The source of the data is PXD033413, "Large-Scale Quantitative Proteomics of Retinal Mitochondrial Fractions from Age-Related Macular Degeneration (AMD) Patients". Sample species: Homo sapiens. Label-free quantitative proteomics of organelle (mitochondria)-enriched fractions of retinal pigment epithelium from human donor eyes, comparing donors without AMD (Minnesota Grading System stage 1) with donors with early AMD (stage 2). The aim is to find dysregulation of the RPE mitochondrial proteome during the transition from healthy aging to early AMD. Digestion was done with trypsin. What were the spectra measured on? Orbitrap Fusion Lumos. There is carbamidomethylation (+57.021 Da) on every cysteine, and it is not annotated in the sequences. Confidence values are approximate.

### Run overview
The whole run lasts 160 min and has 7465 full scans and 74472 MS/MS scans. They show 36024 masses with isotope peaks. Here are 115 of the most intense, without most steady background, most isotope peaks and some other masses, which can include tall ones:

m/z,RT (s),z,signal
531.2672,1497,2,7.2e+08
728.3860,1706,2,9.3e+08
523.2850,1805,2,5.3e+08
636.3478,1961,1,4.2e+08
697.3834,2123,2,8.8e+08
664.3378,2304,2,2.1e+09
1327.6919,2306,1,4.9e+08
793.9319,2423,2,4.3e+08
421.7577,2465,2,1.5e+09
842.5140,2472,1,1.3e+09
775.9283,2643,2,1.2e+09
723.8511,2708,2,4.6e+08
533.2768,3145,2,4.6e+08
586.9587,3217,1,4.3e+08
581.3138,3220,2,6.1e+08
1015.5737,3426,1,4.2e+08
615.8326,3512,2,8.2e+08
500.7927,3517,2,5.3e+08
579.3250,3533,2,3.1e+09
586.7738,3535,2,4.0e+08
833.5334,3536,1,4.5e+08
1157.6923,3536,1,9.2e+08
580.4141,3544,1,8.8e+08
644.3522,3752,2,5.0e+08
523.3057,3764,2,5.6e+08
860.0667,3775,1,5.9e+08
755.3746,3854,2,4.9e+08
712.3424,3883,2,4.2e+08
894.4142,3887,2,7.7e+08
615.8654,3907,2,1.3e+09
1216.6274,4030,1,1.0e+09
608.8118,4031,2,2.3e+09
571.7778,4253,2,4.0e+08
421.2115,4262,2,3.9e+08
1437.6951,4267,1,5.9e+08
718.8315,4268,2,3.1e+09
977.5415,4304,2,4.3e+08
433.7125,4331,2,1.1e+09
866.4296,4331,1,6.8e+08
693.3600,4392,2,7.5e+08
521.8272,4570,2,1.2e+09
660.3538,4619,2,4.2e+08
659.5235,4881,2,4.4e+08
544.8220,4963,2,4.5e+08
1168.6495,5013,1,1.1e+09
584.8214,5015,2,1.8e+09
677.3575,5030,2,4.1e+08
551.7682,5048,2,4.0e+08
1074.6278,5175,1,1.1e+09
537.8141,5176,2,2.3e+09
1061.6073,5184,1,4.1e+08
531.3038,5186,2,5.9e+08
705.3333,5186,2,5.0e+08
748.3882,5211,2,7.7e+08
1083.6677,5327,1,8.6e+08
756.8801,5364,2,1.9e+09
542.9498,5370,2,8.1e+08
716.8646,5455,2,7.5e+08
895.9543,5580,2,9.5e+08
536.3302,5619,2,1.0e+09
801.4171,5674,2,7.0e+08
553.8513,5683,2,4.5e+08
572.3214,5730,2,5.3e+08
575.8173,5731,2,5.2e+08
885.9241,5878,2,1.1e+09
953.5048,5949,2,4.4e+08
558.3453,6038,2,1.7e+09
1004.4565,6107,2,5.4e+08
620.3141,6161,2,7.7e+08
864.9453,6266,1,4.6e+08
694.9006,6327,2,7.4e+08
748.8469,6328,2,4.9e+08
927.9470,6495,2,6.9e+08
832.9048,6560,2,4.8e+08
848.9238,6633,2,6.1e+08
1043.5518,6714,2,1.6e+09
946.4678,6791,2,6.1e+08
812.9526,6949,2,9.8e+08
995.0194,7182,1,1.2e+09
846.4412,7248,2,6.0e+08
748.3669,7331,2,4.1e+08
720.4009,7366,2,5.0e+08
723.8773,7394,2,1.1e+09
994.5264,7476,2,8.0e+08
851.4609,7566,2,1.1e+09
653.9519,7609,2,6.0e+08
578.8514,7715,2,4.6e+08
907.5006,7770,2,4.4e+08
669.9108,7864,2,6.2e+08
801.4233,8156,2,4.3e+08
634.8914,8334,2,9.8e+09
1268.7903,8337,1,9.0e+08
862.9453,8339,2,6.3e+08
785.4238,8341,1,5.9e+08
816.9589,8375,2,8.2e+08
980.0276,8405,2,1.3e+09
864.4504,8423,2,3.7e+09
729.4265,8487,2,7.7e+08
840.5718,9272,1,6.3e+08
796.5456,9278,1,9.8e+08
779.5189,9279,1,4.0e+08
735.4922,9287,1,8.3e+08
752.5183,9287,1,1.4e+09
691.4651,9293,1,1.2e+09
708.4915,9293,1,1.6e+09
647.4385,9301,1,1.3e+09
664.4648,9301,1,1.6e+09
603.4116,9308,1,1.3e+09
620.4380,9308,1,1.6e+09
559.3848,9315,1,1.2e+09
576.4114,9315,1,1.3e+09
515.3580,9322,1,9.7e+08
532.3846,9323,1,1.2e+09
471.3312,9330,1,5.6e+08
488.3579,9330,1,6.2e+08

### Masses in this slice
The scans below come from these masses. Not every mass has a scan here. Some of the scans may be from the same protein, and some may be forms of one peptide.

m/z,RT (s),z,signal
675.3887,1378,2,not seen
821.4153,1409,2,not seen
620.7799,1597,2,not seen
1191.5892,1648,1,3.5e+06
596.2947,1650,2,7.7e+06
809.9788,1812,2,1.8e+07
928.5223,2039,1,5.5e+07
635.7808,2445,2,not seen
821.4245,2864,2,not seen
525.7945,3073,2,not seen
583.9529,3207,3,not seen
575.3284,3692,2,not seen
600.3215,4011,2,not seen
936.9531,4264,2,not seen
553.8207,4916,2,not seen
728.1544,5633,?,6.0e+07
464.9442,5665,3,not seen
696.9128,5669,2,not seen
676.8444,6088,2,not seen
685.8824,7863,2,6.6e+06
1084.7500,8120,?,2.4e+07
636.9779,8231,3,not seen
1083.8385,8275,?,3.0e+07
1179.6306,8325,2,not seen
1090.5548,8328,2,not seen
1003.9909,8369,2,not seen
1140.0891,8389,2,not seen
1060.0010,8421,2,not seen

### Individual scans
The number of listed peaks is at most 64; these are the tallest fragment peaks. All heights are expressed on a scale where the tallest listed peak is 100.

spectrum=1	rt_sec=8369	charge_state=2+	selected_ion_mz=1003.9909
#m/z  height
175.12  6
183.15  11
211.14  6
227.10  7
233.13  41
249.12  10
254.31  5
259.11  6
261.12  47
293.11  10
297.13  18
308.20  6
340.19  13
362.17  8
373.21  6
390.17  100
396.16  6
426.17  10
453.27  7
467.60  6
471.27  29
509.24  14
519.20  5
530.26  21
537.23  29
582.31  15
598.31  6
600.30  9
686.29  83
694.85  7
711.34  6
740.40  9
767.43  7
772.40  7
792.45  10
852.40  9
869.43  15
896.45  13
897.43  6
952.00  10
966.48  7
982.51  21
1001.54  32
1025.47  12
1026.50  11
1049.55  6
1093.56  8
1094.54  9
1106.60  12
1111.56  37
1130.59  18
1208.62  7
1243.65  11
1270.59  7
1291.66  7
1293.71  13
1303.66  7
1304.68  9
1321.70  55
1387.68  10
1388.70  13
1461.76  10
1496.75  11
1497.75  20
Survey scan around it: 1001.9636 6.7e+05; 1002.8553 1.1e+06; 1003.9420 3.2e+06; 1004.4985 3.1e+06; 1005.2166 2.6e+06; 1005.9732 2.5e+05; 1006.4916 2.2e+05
Annotation:
297.13	y(2)
308.20	internal PIP
340.19	internal PEL
390.17	internal PYE
426.17	y(3)
453.27	internal PELL
530.26	b(5)
537.23	internal PYEF
582.31	internal PELLE
600.30	internal PIPYE
686.29	y(5)
852.40	b(8)-NH3
869.43	b(8)
896.45	y(15)++
982.51	b(9)
1025.47	y(8)
1093.56	b(10)-H2O
1094.54	b(10)-NH3
1111.56	b(10)
1208.62	b(11)
1293.71	a(12)
1304.68	b(12)-NH3
1321.70	b(12)
Match: TNGKEPELLEPIPYEFM
Certainty: very strong, 98%
Alternative assignments: -

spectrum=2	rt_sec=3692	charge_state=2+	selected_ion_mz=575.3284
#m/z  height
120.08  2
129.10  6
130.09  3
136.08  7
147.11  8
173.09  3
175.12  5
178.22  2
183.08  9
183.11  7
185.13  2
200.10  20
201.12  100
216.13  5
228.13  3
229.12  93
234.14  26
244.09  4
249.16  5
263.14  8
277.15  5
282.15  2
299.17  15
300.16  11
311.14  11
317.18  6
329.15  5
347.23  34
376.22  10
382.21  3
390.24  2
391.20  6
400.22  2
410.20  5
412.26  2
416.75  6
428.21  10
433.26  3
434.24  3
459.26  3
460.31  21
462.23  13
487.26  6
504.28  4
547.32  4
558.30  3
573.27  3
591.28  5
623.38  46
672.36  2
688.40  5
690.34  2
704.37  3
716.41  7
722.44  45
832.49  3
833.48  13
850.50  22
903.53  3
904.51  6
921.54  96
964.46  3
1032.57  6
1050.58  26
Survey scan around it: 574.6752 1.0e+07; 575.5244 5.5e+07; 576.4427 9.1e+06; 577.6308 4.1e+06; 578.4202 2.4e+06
Annotation:
129.10	y(1)-H2O
130.09	y(1)-NH3
136.08	imm Y
147.11	y(1)
200.10	internal AQ
201.12	a(2)
216.13	y(2)-H2O
228.13	internal QV
229.12	b(2)
234.14	y(2)
249.16	internal YI-CO
263.14	internal VY
277.15	internal YI
282.15	b(3)-H2O
299.17	internal AQV
300.16	b(3)
311.14	internal EAQ-H2O
329.15	internal EAQ
347.23	y(3)
376.22	internal VYI
390.24	internal YIL
391.20	internal QVY
400.22	a(4)
410.20	b(4)-H2O
416.75	y(7)-H2O++
428.21	b(4)
460.31	y(4)
462.23	internal AQVY
504.28	internal QVYI
623.38	y(5)
690.34	b(6)
722.44	y(6)
832.49	y(7)-H2O
833.48	y(7)-NH3
850.50	y(7)
903.53	y(8)-H2O
904.51	y(8)-NH3
921.54	y(8)
1032.57	y(9)-H2O
1050.58	y(9)
Match: VEAQVYILSK
Certainty: very strong, 99%
Alternative assignments: -

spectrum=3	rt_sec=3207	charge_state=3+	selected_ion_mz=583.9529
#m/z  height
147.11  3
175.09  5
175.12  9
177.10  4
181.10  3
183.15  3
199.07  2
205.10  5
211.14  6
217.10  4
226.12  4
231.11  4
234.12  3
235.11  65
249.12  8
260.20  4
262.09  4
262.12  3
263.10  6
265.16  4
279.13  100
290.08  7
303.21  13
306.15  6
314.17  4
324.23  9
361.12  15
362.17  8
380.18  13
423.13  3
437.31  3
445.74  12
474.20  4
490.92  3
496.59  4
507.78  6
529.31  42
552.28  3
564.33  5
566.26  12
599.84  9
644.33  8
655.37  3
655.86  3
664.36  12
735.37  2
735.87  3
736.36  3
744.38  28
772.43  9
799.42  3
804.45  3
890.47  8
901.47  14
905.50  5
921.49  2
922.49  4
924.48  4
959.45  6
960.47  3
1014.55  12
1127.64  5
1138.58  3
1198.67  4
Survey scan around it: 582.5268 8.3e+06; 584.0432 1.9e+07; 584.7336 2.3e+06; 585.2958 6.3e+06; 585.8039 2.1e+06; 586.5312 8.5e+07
Annotation:
175.12	y(1)
235.11	a(2)
262.09	internal CE-CO
263.10	b(2)
265.16	y(4)++
290.08	internal CE
303.21	y(2)
314.17	internal EAL
361.12	internal CEA
423.13	b(3)
474.20	internal CEAL
496.59	y(12)+++
507.78	y(8)++
529.31	y(4)
564.33	y(9)++
599.84	y(10)++
644.33	y(5)
655.37	y(11)-H2O++
655.86	y(11)-NH3++
664.36	y(11)++
735.37	y(12)-H2O++
735.87	y(12)-NH3++
744.38	y(12)++
772.43	y(6)
901.47	y(7)
1014.55	y(8)
1127.64	y(9)
1198.67	y(10)
Match: DFCEALLEKDPEKR
Certainty: very strong, 99%
Alternative assignments: -

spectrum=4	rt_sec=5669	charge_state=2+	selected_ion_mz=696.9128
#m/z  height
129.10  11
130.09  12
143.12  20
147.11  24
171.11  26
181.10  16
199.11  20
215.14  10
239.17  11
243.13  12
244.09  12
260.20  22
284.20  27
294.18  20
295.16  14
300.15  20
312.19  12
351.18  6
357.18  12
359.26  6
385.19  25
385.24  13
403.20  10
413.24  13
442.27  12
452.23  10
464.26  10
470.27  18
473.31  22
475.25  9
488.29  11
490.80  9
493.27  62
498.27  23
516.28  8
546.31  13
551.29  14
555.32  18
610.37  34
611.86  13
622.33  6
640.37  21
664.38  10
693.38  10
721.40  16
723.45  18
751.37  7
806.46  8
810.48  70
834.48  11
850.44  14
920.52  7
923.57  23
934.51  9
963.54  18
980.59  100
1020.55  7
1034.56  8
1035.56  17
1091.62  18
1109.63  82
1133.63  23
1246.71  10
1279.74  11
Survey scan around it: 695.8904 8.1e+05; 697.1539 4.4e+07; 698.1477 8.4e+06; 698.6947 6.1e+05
Annotation:
129.10	y(1)-H2O
130.09	y(1)-NH3
143.12	a(2)
147.11	y(1)
171.11	b(2)
215.14	internal IE-CO
243.13	internal IE
260.20	y(2)
284.20	b(3)
300.15	internal GIE
351.18	internal HNV
359.26	y(3)
385.24	a(4)
413.24	b(4)
442.27	a(5)
464.26	internal LHNV
470.27	b(5)
473.31	y(4)
490.80	y(9)++
546.31	y(10)-H2O++
555.32	y(10)++
610.37	y(5)
611.86	y(11)++
640.37	y(12)++
723.45	y(6)
810.48	y(7)
920.52	b(9)
923.57	y(8)
980.59	y(9)
1034.56	b(10)
1091.62	y(10)-H2O
1109.63	y(10)
1133.63	b(11)
1246.71	b(12)
1279.74	y(12)
Match: LGIEGLSLHNVLK
Certainty: very strong, 99%
Alternative assignments: -
Apparently also in the isolation window: DGALTQLNVAFSR, charge 2, m/z 696.37; its peaks: b(3) 244.09, b(4) 357.18, y(8) 934.51, y(9) 1035.56

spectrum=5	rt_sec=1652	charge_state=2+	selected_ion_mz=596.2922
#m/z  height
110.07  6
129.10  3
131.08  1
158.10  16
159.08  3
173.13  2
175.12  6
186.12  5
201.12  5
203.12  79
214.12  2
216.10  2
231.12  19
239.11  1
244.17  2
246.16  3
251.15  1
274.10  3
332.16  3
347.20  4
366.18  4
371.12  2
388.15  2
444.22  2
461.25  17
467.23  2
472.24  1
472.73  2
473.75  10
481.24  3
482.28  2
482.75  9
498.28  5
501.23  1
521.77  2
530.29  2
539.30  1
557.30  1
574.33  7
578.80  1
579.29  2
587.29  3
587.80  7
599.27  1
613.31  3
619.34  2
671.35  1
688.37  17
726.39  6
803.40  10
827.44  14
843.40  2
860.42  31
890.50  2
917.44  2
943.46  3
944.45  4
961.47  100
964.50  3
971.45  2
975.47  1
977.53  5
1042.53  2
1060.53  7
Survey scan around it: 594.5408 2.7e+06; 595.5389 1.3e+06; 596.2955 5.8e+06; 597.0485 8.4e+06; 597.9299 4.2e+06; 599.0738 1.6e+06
Annotation:
131.08	internal TG-CO
159.08	internal TG
173.13	internal VT-CO
175.12	y(1)
201.12	internal VT
203.12	a(2)
216.10	internal NT
231.12	b(2)
246.16	y(2)
274.10	internal TGD
332.16	b(3)
347.20	y(3)
388.15	internal TGDN
444.22	y(4)-NH3
461.25	y(4)
472.24	y(9)-H2O++
472.73	y(9)-NH3++
481.24	y(9)++
521.77	y(10)-H2O++
557.30	y(5)-NH3
574.33	y(5)
587.29	parent-H2O++
671.35	y(6)-NH3
688.37	y(6)
803.40	y(7)
843.40	y(8)-NH3
860.42	y(8)
943.46	y(9)-H2O
944.45	y(9)-NH3
961.47	y(9)
1042.53	y(10)-H2O
1060.53	y(10)
Match: MVTGDNINTAR
Certainty: very strong, 99%
Alternative assignments: -

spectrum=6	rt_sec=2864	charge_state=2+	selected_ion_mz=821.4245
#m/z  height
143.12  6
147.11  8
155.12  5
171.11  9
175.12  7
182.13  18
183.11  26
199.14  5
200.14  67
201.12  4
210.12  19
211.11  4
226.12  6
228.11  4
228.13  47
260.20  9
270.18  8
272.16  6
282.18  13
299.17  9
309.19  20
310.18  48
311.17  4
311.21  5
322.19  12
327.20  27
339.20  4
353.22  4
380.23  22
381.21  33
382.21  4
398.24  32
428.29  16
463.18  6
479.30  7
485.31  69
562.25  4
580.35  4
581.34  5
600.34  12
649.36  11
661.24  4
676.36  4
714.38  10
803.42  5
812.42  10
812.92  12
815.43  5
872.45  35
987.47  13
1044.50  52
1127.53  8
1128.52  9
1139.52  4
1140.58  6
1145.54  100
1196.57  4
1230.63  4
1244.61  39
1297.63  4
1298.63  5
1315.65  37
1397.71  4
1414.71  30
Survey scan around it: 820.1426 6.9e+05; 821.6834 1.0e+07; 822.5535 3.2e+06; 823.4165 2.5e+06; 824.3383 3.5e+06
Annotation:
143.12	internal VA-CO
147.11	y(1)
171.11	internal VA
183.11	internal VT-H2O
199.14	internal VV
200.14	a(2)
201.12	internal VT
210.12	b(2)-H2O
211.11	b(2)-NH3
226.12	internal GPA
228.13	b(2)
260.20	y(2)
270.18	internal VVA
272.16	internal AVT
282.18	internal PAL
309.19	b(3)-H2O
310.18	b(3)-NH3
327.20	b(3)
339.20	internal GPAL
380.23	b(4)-H2O
381.21	b(4)-NH3
398.24	b(4)
428.29	y(4)
479.30	b(5)-H2O
485.31	y(5)
580.35	b(6)-H2O
600.34	y(6)
714.38	y(7)
812.42	parent-H2O++
812.92	parent-H2O++ M+1
815.43	y(8)
872.45	y(9)
987.47	y(10)
1044.50	y(11)
1127.53	y(12)-H2O
1128.52	y(12)-NH3
1139.52	b(12)-H2O
1145.54	y(12)
1196.57	b(13)-H2O
1244.61	y(13)
1297.63	y(14)-H2O
1298.63	y(14)-NH3
1315.65	y(14)
1414.71	y(15)
Match: QVVAVTGDGTNDGPALK
Certainty: very strong, 99%
Alternative assignments: -

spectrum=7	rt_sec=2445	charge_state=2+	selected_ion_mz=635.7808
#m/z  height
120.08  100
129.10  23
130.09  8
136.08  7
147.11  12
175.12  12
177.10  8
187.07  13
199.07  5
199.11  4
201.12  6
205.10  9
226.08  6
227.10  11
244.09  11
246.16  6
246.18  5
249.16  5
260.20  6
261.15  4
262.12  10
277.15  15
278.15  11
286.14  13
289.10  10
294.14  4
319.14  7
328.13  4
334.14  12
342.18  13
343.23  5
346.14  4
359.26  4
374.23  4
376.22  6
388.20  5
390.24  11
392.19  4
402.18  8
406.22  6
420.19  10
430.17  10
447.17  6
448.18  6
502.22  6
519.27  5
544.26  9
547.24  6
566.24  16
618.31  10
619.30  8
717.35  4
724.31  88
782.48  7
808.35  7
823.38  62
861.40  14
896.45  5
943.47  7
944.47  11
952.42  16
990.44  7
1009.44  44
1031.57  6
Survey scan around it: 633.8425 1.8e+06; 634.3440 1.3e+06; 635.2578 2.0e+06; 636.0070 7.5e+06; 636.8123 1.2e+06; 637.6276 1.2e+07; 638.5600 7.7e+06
Annotation:
120.08	imm F
129.10	y(1)-H2O
130.09	y(1)-NH3
147.11	y(1)
177.10	internal GF-CO
187.07	internal GE
205.10	internal GF
262.12	b(3)
278.15	y(2)
286.14	internal GEV
289.10	internal CQ
319.14	b(4)
334.14	internal FGE
388.20	y(3)-H2O
406.22	y(3)
420.19	a(5)
430.17	b(5)-H2O
447.17	internal SACQ
448.18	b(5)
566.24	y(4)
724.31	y(6)
823.38	y(7)
952.42	y(8)
1009.44	y(9)
Match: GGFGEVSACQMK
Certainty: very strong, 99%
Alternative assignments: -

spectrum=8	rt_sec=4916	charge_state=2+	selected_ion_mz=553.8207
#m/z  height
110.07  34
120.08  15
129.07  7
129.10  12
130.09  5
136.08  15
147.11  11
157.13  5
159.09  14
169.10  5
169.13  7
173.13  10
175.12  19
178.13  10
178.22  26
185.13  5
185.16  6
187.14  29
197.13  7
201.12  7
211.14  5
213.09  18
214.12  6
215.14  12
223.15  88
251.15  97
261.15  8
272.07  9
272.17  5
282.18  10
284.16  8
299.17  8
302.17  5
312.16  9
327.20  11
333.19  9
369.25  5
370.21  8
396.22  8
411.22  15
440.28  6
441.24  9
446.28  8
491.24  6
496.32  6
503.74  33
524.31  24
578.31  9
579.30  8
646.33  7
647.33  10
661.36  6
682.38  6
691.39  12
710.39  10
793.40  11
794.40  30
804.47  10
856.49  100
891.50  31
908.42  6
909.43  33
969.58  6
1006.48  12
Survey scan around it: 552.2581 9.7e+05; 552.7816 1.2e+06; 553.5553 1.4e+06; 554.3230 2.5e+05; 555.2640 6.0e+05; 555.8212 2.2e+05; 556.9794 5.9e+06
Annotation:
110.07	imm H
129.10	y(1)-H2O
130.09	y(1)-NH3
147.11	y(1)
159.09	imm W
223.15	a(2)
251.15	b(2)
282.18	internal LPA
333.19	y(2)
411.22	internal PALE
446.28	y(3)
524.31	internal PALEL
661.36	b(6)
710.39	internal PALELW
856.49	y(7)
969.58	y(8)
Match: HLPALELWK
Certainty: very strong, 99%
Alternative assignments: -

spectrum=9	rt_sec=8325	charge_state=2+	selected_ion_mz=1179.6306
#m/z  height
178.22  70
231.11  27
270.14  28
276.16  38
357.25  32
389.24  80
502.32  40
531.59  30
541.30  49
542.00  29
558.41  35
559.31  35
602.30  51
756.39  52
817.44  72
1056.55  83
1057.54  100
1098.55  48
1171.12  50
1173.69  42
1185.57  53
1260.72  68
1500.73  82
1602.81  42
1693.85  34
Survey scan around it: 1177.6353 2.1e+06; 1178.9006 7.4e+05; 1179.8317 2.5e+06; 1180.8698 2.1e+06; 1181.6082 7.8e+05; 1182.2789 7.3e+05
Annotation:
276.16	y(2)
389.24	y(3)
502.32	y(4)
541.30	b(5)
756.39	b(8)
1098.55	b(11)
1171.12	parent-NH3++
1173.69	y(11)
1185.57	b(12)
1260.72	y(12)
1693.85	b(18)
Match: KPDTVGSALNDSPVGLAAYILEK
Certainty: strong, 90%
Alternative assignments: -

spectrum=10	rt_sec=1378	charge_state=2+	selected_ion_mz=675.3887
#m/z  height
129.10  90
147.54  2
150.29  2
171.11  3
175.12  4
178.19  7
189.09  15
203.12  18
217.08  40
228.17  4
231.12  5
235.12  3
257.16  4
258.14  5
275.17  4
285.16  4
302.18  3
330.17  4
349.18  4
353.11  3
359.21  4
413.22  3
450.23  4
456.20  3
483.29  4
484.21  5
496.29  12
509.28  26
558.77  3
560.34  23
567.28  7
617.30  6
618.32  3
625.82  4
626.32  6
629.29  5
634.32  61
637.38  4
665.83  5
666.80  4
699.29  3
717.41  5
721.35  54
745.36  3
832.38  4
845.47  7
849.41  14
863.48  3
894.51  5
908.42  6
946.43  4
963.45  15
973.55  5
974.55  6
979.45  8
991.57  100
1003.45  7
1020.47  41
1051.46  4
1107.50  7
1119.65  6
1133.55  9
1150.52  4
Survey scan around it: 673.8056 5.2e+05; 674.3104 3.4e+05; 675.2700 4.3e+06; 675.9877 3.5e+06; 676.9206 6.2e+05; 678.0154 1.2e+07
Annotation:
129.10	y(1)-H2O
203.12	a(2)
231.12	b(2)
257.16	y(2)-H2O
258.14	y(2)-NH3
275.17	y(2)
359.21	b(3)
483.29	internal PGSIK
496.29	y(9)++
509.28	y(4)
560.34	y(10)++
637.38	y(5)
894.51	y(8)
973.55	y(9)-H2O
974.55	y(9)-H2O M+1
991.57	y(9)
1119.65	y(10)
Match: MVKPGSIKPHQK
Certainty: very strong, 99%
Alternative assignments: -

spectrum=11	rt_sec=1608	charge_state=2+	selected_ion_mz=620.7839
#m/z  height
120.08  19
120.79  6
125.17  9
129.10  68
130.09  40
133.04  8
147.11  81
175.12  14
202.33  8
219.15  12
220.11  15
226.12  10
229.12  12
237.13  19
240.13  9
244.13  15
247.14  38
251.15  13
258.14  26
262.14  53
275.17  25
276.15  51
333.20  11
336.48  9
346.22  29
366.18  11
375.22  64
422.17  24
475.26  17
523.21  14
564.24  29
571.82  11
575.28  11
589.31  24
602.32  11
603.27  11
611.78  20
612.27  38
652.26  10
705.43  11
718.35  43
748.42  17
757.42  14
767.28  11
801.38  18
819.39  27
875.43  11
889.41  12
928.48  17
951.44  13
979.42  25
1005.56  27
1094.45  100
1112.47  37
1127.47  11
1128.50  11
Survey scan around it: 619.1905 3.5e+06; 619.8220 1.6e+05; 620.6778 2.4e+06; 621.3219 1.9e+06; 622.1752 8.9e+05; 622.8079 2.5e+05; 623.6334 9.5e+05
Annotation:
120.08	imm F
129.10	y(1)-H2O
130.09	y(1)-NH3
133.04	imm C(cam)
147.11	y(1)
244.13	y(2)-H2O
262.14	y(2)
422.17	y(3)
523.21	y(4)
564.24	y(9)++
589.31	b(5)
611.78	parent-H2O++
612.27	parent-NH3++
652.26	y(5)
718.35	b(6)
767.28	y(6)
801.38	b(7)-H2O
819.39	b(7)
951.44	a(8)
979.42	b(8)
1094.45	b(9)
1127.47	y(9)
Match: LGFRDETCDK
Certainty: very strong, 99%
Alternative assignments: -

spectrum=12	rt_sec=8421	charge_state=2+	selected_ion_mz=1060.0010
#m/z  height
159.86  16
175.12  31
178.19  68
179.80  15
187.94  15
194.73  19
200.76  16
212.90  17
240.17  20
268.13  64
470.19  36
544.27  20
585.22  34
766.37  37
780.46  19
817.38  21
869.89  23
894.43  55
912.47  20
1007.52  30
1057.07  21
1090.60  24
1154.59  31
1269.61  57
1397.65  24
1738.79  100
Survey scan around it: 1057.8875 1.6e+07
Annotation:
175.12	y(1)
268.13	b(3)
470.19	internal PDEQ
585.22	internal PDEQD
766.37	y(6)
869.89	y(14)++
894.43	y(7)
1007.52	y(8)
1154.59	y(9)
1269.61	y(10)
1397.65	y(11)
1738.79	y(14)
Match: (ac)-AGPLPDEQDFIQAYEEVR
Certainty: very strong, 99%
Alternative assignments: -

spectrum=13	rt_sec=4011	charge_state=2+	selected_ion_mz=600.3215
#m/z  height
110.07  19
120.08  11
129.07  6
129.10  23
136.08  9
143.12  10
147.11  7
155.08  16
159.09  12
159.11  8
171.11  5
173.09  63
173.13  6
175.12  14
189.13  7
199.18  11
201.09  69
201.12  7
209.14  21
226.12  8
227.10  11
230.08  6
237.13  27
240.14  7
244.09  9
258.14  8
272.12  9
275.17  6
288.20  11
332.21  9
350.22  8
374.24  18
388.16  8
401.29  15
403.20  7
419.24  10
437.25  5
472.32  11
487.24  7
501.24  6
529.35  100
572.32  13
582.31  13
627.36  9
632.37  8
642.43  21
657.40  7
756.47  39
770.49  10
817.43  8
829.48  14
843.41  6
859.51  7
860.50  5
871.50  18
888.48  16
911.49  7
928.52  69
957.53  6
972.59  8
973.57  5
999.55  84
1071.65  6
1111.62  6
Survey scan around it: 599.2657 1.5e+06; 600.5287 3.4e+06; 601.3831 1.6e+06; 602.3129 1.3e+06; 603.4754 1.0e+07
Annotation:
129.07	internal AG
143.12	internal LG-CO
171.11	internal LG
173.09	a(2)
189.13	y(1)
201.09	b(2)
230.08	internal DN
244.09	internal AGD
272.12	b(3)
288.20	y(2)
401.29	y(3)
472.32	y(4)
529.35	y(5)
642.43	y(6)
756.47	y(7)
871.50	y(8)
911.49	y(9)-NH3
928.52	y(9)
999.55	y(10)
Match: AEAGDNLGALVR(me)
Certainty: moderate, 80%
Alternative assignments: -

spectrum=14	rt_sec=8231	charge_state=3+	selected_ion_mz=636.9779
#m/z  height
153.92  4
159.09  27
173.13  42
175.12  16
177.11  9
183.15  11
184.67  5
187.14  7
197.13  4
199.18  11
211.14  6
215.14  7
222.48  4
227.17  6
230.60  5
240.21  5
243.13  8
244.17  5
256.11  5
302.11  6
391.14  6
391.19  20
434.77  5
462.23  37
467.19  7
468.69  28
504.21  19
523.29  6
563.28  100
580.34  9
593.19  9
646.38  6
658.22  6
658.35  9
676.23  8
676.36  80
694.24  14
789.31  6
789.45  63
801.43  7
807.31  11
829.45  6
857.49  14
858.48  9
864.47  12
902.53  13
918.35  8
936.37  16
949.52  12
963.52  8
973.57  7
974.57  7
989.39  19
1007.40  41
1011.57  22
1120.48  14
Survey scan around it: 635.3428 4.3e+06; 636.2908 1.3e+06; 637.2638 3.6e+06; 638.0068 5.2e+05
Annotation:
175.12	y(1)
187.14	internal TL-CO
197.13	internal TL-H2O
199.18	internal LL-CO
215.14	internal TL
227.17	internal LL
243.13	internal LE
391.19	y(3)
462.23	y(4)
563.28	y(5)
593.19	b(5)
658.35	y(6)-H2O
676.36	y(6)
694.24	b(6)
789.31	b(7)-H2O
789.45	y(7)
902.53	y(8)
918.35	b(8)-H2O
936.37	b(8)
973.57	y(9)
974.57	y(9) M+1
989.39	b(9)-H2O
1007.40	b(9)
1120.48	b(10)
Match: TCESDTLEALLLTASER
Certainty: very strong, 99%
Alternative assignments: -

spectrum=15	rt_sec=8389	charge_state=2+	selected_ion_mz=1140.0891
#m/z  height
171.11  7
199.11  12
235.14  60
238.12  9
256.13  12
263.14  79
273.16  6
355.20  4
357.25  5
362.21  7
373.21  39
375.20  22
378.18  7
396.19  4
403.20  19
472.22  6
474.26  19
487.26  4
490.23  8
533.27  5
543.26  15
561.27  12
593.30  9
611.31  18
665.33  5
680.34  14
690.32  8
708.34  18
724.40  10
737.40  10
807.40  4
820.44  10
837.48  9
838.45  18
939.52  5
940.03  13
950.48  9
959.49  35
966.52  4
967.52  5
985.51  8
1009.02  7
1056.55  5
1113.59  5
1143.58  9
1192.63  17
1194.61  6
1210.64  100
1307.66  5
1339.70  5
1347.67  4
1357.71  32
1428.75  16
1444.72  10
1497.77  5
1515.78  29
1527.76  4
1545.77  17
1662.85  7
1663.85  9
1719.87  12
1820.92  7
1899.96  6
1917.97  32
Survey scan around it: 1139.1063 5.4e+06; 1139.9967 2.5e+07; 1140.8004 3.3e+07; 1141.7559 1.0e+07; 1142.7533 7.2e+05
Annotation:
171.11	internal PT-CO
199.11	internal PT
235.14	a(2)
238.12	internal PTG-H2O
256.13	internal PTG
263.14	b(2)
355.20	y(3)-H2O
362.21	b(3)
373.21	y(3)
403.20	internal PTGF
474.26	y(4)
487.26	internal PFEL
490.23	internal PTGFS
561.27	internal PTGFSA
593.30	y(5)-H2O
611.31	y(5)
724.40	y(6)
737.40	internal PFELLH
837.48	y(7)
950.48	y(17)-H2O++
959.49	y(17)++
966.52	y(8)
1009.02	y(18)++
1113.59	y(9)
1192.63	y(10)-H2O
1210.64	y(10)
1339.70	y(11)-H2O
1357.71	y(11)
1428.75	y(12)
1497.77	y(13)-H2O
1515.78	y(13)
1662.85	y(14)
1663.85	y(14) M+1
1719.87	y(15)
1820.92	y(16)
1899.96	y(17)-H2O
1917.97	y(17)
Match: VYVPTGFSAFPFELLHTPEK
Certainty: very strong, 99%
Alternative assignments: -

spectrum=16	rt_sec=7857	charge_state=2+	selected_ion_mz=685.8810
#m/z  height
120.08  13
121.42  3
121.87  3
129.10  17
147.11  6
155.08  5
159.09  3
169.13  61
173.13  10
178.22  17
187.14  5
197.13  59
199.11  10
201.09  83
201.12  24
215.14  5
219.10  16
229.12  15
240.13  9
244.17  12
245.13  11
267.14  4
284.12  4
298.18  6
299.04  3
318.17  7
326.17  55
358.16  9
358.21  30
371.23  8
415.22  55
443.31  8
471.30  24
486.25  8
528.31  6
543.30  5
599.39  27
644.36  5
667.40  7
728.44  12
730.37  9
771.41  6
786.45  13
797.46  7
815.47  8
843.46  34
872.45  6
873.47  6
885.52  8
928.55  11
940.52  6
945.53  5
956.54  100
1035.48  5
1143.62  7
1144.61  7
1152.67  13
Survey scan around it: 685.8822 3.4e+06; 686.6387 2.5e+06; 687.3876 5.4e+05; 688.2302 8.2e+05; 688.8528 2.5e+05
Annotation:
120.08	imm F
169.13	internal PV-CO
197.13	internal PV
201.09	y(2)-H2O
201.12	a(2)
219.10	y(2)
229.12	b(2)
245.13	internal PF
318.17	y(3)
326.17	internal PVE
358.16	b(3)
358.21	internal PFL
371.23	internal LEK
415.22	y(4)
471.30	internal PFLL
486.25	b(4)
528.31	y(5)
730.37	b(6)
815.47	a(7)
843.46	b(7)
885.52	y(8)
928.55	a(8)
956.54	b(8)
1152.67	b(10)
Match: DLEKPFLLPVEA
Certainty: very strong, 99%
Alternative assignments: -

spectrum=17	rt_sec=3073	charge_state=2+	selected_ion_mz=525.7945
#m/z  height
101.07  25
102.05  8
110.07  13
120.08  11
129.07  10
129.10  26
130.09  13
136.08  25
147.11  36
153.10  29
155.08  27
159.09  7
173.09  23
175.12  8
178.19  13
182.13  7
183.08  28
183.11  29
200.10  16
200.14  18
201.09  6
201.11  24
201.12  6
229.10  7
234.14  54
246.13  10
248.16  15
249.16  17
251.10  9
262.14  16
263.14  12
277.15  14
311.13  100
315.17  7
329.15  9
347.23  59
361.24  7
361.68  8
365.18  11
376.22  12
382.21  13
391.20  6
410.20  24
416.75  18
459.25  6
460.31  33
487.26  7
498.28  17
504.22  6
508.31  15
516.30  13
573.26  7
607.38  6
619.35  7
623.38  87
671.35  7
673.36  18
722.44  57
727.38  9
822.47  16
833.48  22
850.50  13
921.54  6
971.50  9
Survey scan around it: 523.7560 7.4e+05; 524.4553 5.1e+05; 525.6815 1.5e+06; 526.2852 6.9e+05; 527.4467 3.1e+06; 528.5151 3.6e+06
Relative to scan 2, the neutral mass is about 99.07 Da lighter. Recurring here: scan 2's y(1), y(2), y(3), y(4), y(5), y(6), y(7) and y(8). Shifted by that mass: scan 2's b(3) to 201.09 (b(2) here), b(4) to 329.15 (b(3) here).
Annotation:
101.07	imm Q
102.05	a(1)
129.10	y(1)-H2O
130.09	y(1)-NH3
136.08	imm Y
147.11	y(1)
173.09	a(2)
183.08	b(2)-H2O
183.11	internal LS-H2O
200.10	internal AQ
201.09	b(2)
201.12	internal LS
234.14	y(2)
249.16	internal YI-CO
263.14	internal VY
277.15	internal YI
311.13	b(3)-H2O
329.15	b(3)
347.23	y(3)
376.22	internal VYI
391.20	internal QVY
410.20	b(4)-H2O
416.75	y(7)-H2O++
460.31	y(4)
573.26	b(5)-H2O
623.38	y(5)
722.44	y(6)
833.48	y(7)-NH3
850.50	y(7)
921.54	y(8)
Match: EAQVYILSK
Certainty: very strong, 99%
Alternative assignments: -

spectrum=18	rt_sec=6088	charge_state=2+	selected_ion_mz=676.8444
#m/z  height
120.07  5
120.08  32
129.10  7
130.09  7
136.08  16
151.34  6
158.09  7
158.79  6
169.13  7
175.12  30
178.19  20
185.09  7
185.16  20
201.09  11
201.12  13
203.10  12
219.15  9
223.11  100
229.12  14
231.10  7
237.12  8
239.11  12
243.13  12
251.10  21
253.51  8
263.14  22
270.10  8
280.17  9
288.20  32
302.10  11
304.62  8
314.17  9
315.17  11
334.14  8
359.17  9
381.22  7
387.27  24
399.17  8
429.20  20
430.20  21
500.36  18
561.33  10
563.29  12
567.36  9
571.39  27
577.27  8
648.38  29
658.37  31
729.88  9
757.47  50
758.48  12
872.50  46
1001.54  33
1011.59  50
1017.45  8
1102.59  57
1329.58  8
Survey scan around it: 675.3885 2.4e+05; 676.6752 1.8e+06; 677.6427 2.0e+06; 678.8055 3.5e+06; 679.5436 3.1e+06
Annotation:
136.08	imm Y
158.09	y(1)-NH3
175.12	y(1)
203.10	internal TE-CO
223.11	a(2)
231.10	internal TE
251.10	b(2)
288.20	y(2)
334.14	b(3)-H2O
387.27	y(3)
500.36	y(4)
571.39	y(5)
757.47	y(6)
872.50	y(7)
1001.54	y(8)
1102.59	y(9)
Match: SYTEDWAIVIR
Certainty: very strong, 99%
Alternative assignments: -

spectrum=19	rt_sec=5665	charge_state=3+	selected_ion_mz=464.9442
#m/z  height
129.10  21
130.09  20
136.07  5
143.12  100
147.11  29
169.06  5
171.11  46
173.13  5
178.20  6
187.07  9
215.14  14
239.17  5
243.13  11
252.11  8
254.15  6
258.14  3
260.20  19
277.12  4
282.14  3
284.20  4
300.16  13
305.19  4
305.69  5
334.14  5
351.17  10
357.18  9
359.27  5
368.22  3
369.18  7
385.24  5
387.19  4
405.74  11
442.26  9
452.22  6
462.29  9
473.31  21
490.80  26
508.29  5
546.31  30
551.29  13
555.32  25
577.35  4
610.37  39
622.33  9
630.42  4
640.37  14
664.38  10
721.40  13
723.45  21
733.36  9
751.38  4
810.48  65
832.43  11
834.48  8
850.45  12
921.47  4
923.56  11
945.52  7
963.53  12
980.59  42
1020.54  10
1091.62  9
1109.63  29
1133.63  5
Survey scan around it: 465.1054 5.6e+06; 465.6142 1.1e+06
The same neutral mass as scan 4, in a different charge state and at about the same time. Recurring here: that scan's y(6), y(7), y(8), y(9), y(9)++, y(10), y(10)++ and y(12)++.
Annotation:
129.10	y(1)-H2O
130.09	y(1)-NH3
143.12	a(2)
147.11	y(1)
169.06	internal EG-H2O
171.11	b(2)
187.07	internal EG
215.14	internal IE-CO
243.13	internal IE
252.11	internal HN
258.14	internal GLS
260.20	y(2)
282.14	internal GIE-H2O
284.20	b(3)
300.16	internal GIE
305.69	y(5)++
351.17	internal HNV
357.18	internal GIEG
359.27	y(3)
387.19	internal EGLS
405.74	y(7)++
452.22	internal SLHN
462.29	y(8)++
473.31	y(4)
490.80	y(9)++
546.31	y(10)-H2O++
555.32	y(10)++
610.37	y(5)
640.37	y(12)++
723.45	y(6)
810.48	y(7)
923.56	y(8)
980.59	y(9)
1091.62	y(10)-H2O
1109.63	y(10)
1133.63	b(11)
Match: LGIEGLSLHNVLK
Certainty: very strong, 99%
Alternative assignments: -

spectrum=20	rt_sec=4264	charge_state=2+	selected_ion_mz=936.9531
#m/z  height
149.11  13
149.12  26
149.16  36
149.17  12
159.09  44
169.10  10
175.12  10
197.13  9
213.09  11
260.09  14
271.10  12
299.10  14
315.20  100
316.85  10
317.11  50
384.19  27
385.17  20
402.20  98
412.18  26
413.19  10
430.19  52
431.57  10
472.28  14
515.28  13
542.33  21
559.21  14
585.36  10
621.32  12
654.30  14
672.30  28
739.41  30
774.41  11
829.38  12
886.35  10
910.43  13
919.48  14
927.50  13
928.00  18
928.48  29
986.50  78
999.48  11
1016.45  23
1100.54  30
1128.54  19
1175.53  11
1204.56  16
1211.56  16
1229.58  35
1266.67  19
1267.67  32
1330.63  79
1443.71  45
Annotation:
169.10	internal PA
213.09	internal PD
260.09	b(3)
299.10	b(4)-H2O
315.20	y(3)
317.11	b(4)
402.20	a(5)
412.18	b(5)-H2O
430.19	b(5)
542.33	y(6)
986.50	y(10)
1100.54	y(11)
1229.58	y(12)
1330.63	y(13)
1443.71	y(14)
Match: SGDGIITENPDTMGGIPAK
Certainty: very strong, 99%
Alternative assignments: -

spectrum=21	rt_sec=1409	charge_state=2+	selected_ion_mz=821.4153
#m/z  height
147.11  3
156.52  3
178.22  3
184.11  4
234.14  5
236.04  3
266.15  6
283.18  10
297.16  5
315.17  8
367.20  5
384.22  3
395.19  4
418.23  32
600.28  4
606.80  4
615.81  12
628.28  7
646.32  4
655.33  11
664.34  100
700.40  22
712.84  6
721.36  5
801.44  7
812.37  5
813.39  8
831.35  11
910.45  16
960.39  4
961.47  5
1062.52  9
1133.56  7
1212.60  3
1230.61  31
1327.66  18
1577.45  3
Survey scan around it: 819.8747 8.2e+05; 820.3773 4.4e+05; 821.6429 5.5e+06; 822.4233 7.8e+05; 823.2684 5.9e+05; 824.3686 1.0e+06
Annotation:
147.11	y(1)
234.14	y(2)
266.15	internal PPA
283.18	internal PGK
297.16	b(3)-H2O
315.17	b(3)
367.20	internal PPAT
384.22	internal TPGK
395.19	b(4)-NH3
418.23	y(4)
606.80	y(12)-H2O++
615.81	y(12)++
655.33	y(13)-H2O++
664.34	y(13)++
700.40	y(7)
712.84	y(14)-NH3++
721.36	y(14)++
801.44	y(8)
961.47	y(9)
1062.52	y(10)
1133.56	y(11)
1212.60	y(12)-H2O
1230.61	y(12)
1327.66	y(13)
Match: LSNPPATCTPGKPSSK
Certainty: very strong, 99%
Alternative assignments: -

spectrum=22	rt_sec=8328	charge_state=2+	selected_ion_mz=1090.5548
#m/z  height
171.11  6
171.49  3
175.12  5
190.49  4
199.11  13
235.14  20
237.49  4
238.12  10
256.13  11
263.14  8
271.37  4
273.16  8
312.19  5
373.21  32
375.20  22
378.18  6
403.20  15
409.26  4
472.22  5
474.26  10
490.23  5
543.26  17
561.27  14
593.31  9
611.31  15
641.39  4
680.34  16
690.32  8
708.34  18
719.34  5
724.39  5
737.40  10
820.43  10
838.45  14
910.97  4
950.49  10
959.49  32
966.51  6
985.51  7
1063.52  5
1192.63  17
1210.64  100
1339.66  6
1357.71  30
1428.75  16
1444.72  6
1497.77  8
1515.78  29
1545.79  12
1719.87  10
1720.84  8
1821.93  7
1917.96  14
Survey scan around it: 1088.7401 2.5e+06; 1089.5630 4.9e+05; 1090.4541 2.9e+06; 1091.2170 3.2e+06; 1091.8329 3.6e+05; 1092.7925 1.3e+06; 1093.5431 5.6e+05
Against scan 15, the neutral mass is about 99.07 Da lighter. The peaks in common include scan 15's y(8), y(10), y(11), y(12), y(13), y(15), y(17) and y(17)++. Moved by the same mass: that scan's b(3) to 263.14 (b(2) here).
Annotation:
171.11	internal PT-CO
199.11	internal PT
235.14	a(2)
238.12	internal PTG-H2O
256.13	internal PTG
263.14	b(2)
373.21	y(3)
403.20	internal PTGF
474.26	y(4)
490.23	internal PTGFS
561.27	internal PTGFSA
593.31	y(5)-H2O
611.31	y(5)
724.39	y(6)
737.40	internal PFELLH
910.97	y(16)++
950.49	y(17)-H2O++
959.49	y(17)++
966.51	y(8)
1192.63	y(10)-H2O
1210.64	y(10)
1357.71	y(11)
1428.75	y(12)
1497.77	y(13)-H2O
1515.78	y(13)
1719.87	y(15)
1917.96	y(17)
Match: YVPTGFSAFPFELLHTPEK
Certainty: very strong, 99%
Alternative assignments: -

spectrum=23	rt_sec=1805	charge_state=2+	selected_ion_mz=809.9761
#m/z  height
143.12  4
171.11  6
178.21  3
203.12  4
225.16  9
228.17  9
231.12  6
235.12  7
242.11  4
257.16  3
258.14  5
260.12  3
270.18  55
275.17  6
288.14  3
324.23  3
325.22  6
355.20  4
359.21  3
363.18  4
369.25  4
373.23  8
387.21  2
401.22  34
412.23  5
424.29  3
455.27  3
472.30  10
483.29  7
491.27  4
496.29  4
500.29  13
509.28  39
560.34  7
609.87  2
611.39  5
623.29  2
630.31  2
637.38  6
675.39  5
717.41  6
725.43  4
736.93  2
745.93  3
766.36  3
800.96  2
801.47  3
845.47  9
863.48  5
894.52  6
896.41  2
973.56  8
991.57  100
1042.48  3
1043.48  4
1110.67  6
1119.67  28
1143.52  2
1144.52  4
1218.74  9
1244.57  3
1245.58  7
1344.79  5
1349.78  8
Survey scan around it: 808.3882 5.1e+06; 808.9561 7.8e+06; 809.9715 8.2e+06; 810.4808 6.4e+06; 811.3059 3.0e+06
Against scan 10, this peptide measures about 269.17 Da heavier. The peaks in common include that scan's y(2), y(4), y(5), y(8), y(9), y(9)++, y(10) and y(10)++. Moved by the same mass: that scan's b(2) to 500.29 (b(5) here).
Annotation:
143.12	a(2)
171.11	b(2)
203.12	internal VM-CO
228.17	internal VK
231.12	internal VM
235.12	internal PH
242.11	internal PGS
257.16	y(2)-H2O
258.14	y(2)-NH3
270.18	b(3)
275.17	y(2)
325.22	internal VKP
355.20	internal PGSI
359.21	internal MVK
363.18	internal PHQ
373.23	a(4)
401.22	b(4)
412.23	y(3)
472.30	a(5)
483.29	internal PGSIK
491.27	y(4)-H2O
496.29	y(9)++
500.29	b(5)
509.28	y(4)
560.34	y(10)++
609.87	y(11)++
637.38	y(5)
675.39	y(12)++
725.43	b(7)
736.93	b(14)++
801.47	parent-NH3++
894.52	y(8)
973.56	y(9)-H2O
991.57	y(9)
1110.67	b(11)
1119.67	y(10)
1218.74	y(11)
1344.79	b(13)
1349.78	y(12)
Match: GLVMVKPGSIKPHQK
Certainty: very strong, 99%
Alternative assignments: -

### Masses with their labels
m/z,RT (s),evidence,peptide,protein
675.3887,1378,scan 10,MVKPGSIKPHQK,TUFM
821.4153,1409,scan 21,LSNPPATCTPGKPSSK,TAPT1
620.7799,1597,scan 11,LGFRDETCDK,GRK1
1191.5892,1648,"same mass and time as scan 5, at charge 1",MVTGDNINTAR,ATP2B2 (or a close relative)
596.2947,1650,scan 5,MVTGDNINTAR,ATP2B2 (or a close relative)
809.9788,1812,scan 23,GLVMVKPGSIKPHQK,TUFM
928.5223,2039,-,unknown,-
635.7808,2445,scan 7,GGFGEVSACQMK,GRK1
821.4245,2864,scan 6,QVVAVTGDGTNDGPALK,ATP2B2 (or a close relative)
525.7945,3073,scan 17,EAQVYILSK,TUFM
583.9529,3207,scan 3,DFCEALLEKDPEKR,GRK1
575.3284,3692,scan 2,VEAQVYILSK,TUFM
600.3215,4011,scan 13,AEAGDNLGALVR(me) (uncertain),"TUFM, if the peptide is right"
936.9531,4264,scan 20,SGDGIITENPDTMGGIPAK,PIP5K1B
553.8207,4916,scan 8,HLPALELWK,GRK1
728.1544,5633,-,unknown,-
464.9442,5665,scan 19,LGIEGLSLHNVLK,UGGT1
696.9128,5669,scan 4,LGIEGLSLHNVLK,UGGT1
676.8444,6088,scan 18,SYTEDWAIVIR,DOCK7
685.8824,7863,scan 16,DLEKPFLLPVEA,TUFM
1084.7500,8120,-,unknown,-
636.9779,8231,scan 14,TCESDTLEALLLTASER,UGGT1
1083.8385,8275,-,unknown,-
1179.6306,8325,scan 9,KPDTVGSALNDSPVGLAAYILEK,EPHX1
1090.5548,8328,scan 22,YVPTGFSAFPFELLHTPEK,EPHX1
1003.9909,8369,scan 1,TNGKEPELLEPIPYEFM,RPL21
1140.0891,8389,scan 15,VYVPTGFSAFPFELLHTPEK,EPHX1
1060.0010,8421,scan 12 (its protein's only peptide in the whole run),(ac)-AGPLPDEQDFIQAYEEVR,PLEC (rests on one peptide)

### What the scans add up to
- Scans 2, 10, 16, 17 and 23: 5 peptides of Elongation factor Tu, mitochondrial (TUFM, P49411). These scans cover residues 256-267 and 340-364 of its 455 residues. Scan 13 may belong here too.
- Scans 3, 7, 8 and 11: 4 peptides of Rhodopsin kinase GRK1 (GRK1, Q15835). These scans cover residues 82-90, 199-210 and 425-448 of its 563 residues.
- Scans 4, 14 and 19: 2 peptides of UDP-glucose:glycoprotein glucosyltransferase 1 (UGGT1, Q9NYU2). These scans cover residues 158-174 and 427-439 of its 1555 residues.
- Scans 5 and 6: 2 peptides of Plasma membrane calcium-transporting ATPase 2 (ATP2B2, Q01814). These scans cover residues 729-739 and 813-829 of its 1243 residues. Each could also come from a close relative.
- Scans 9, 15 and 22: 3 peptides of Epoxide hydrolase 1 (EPHX1, P07099). These scans cover residues 306-328 and 392-411 of its 455 residues.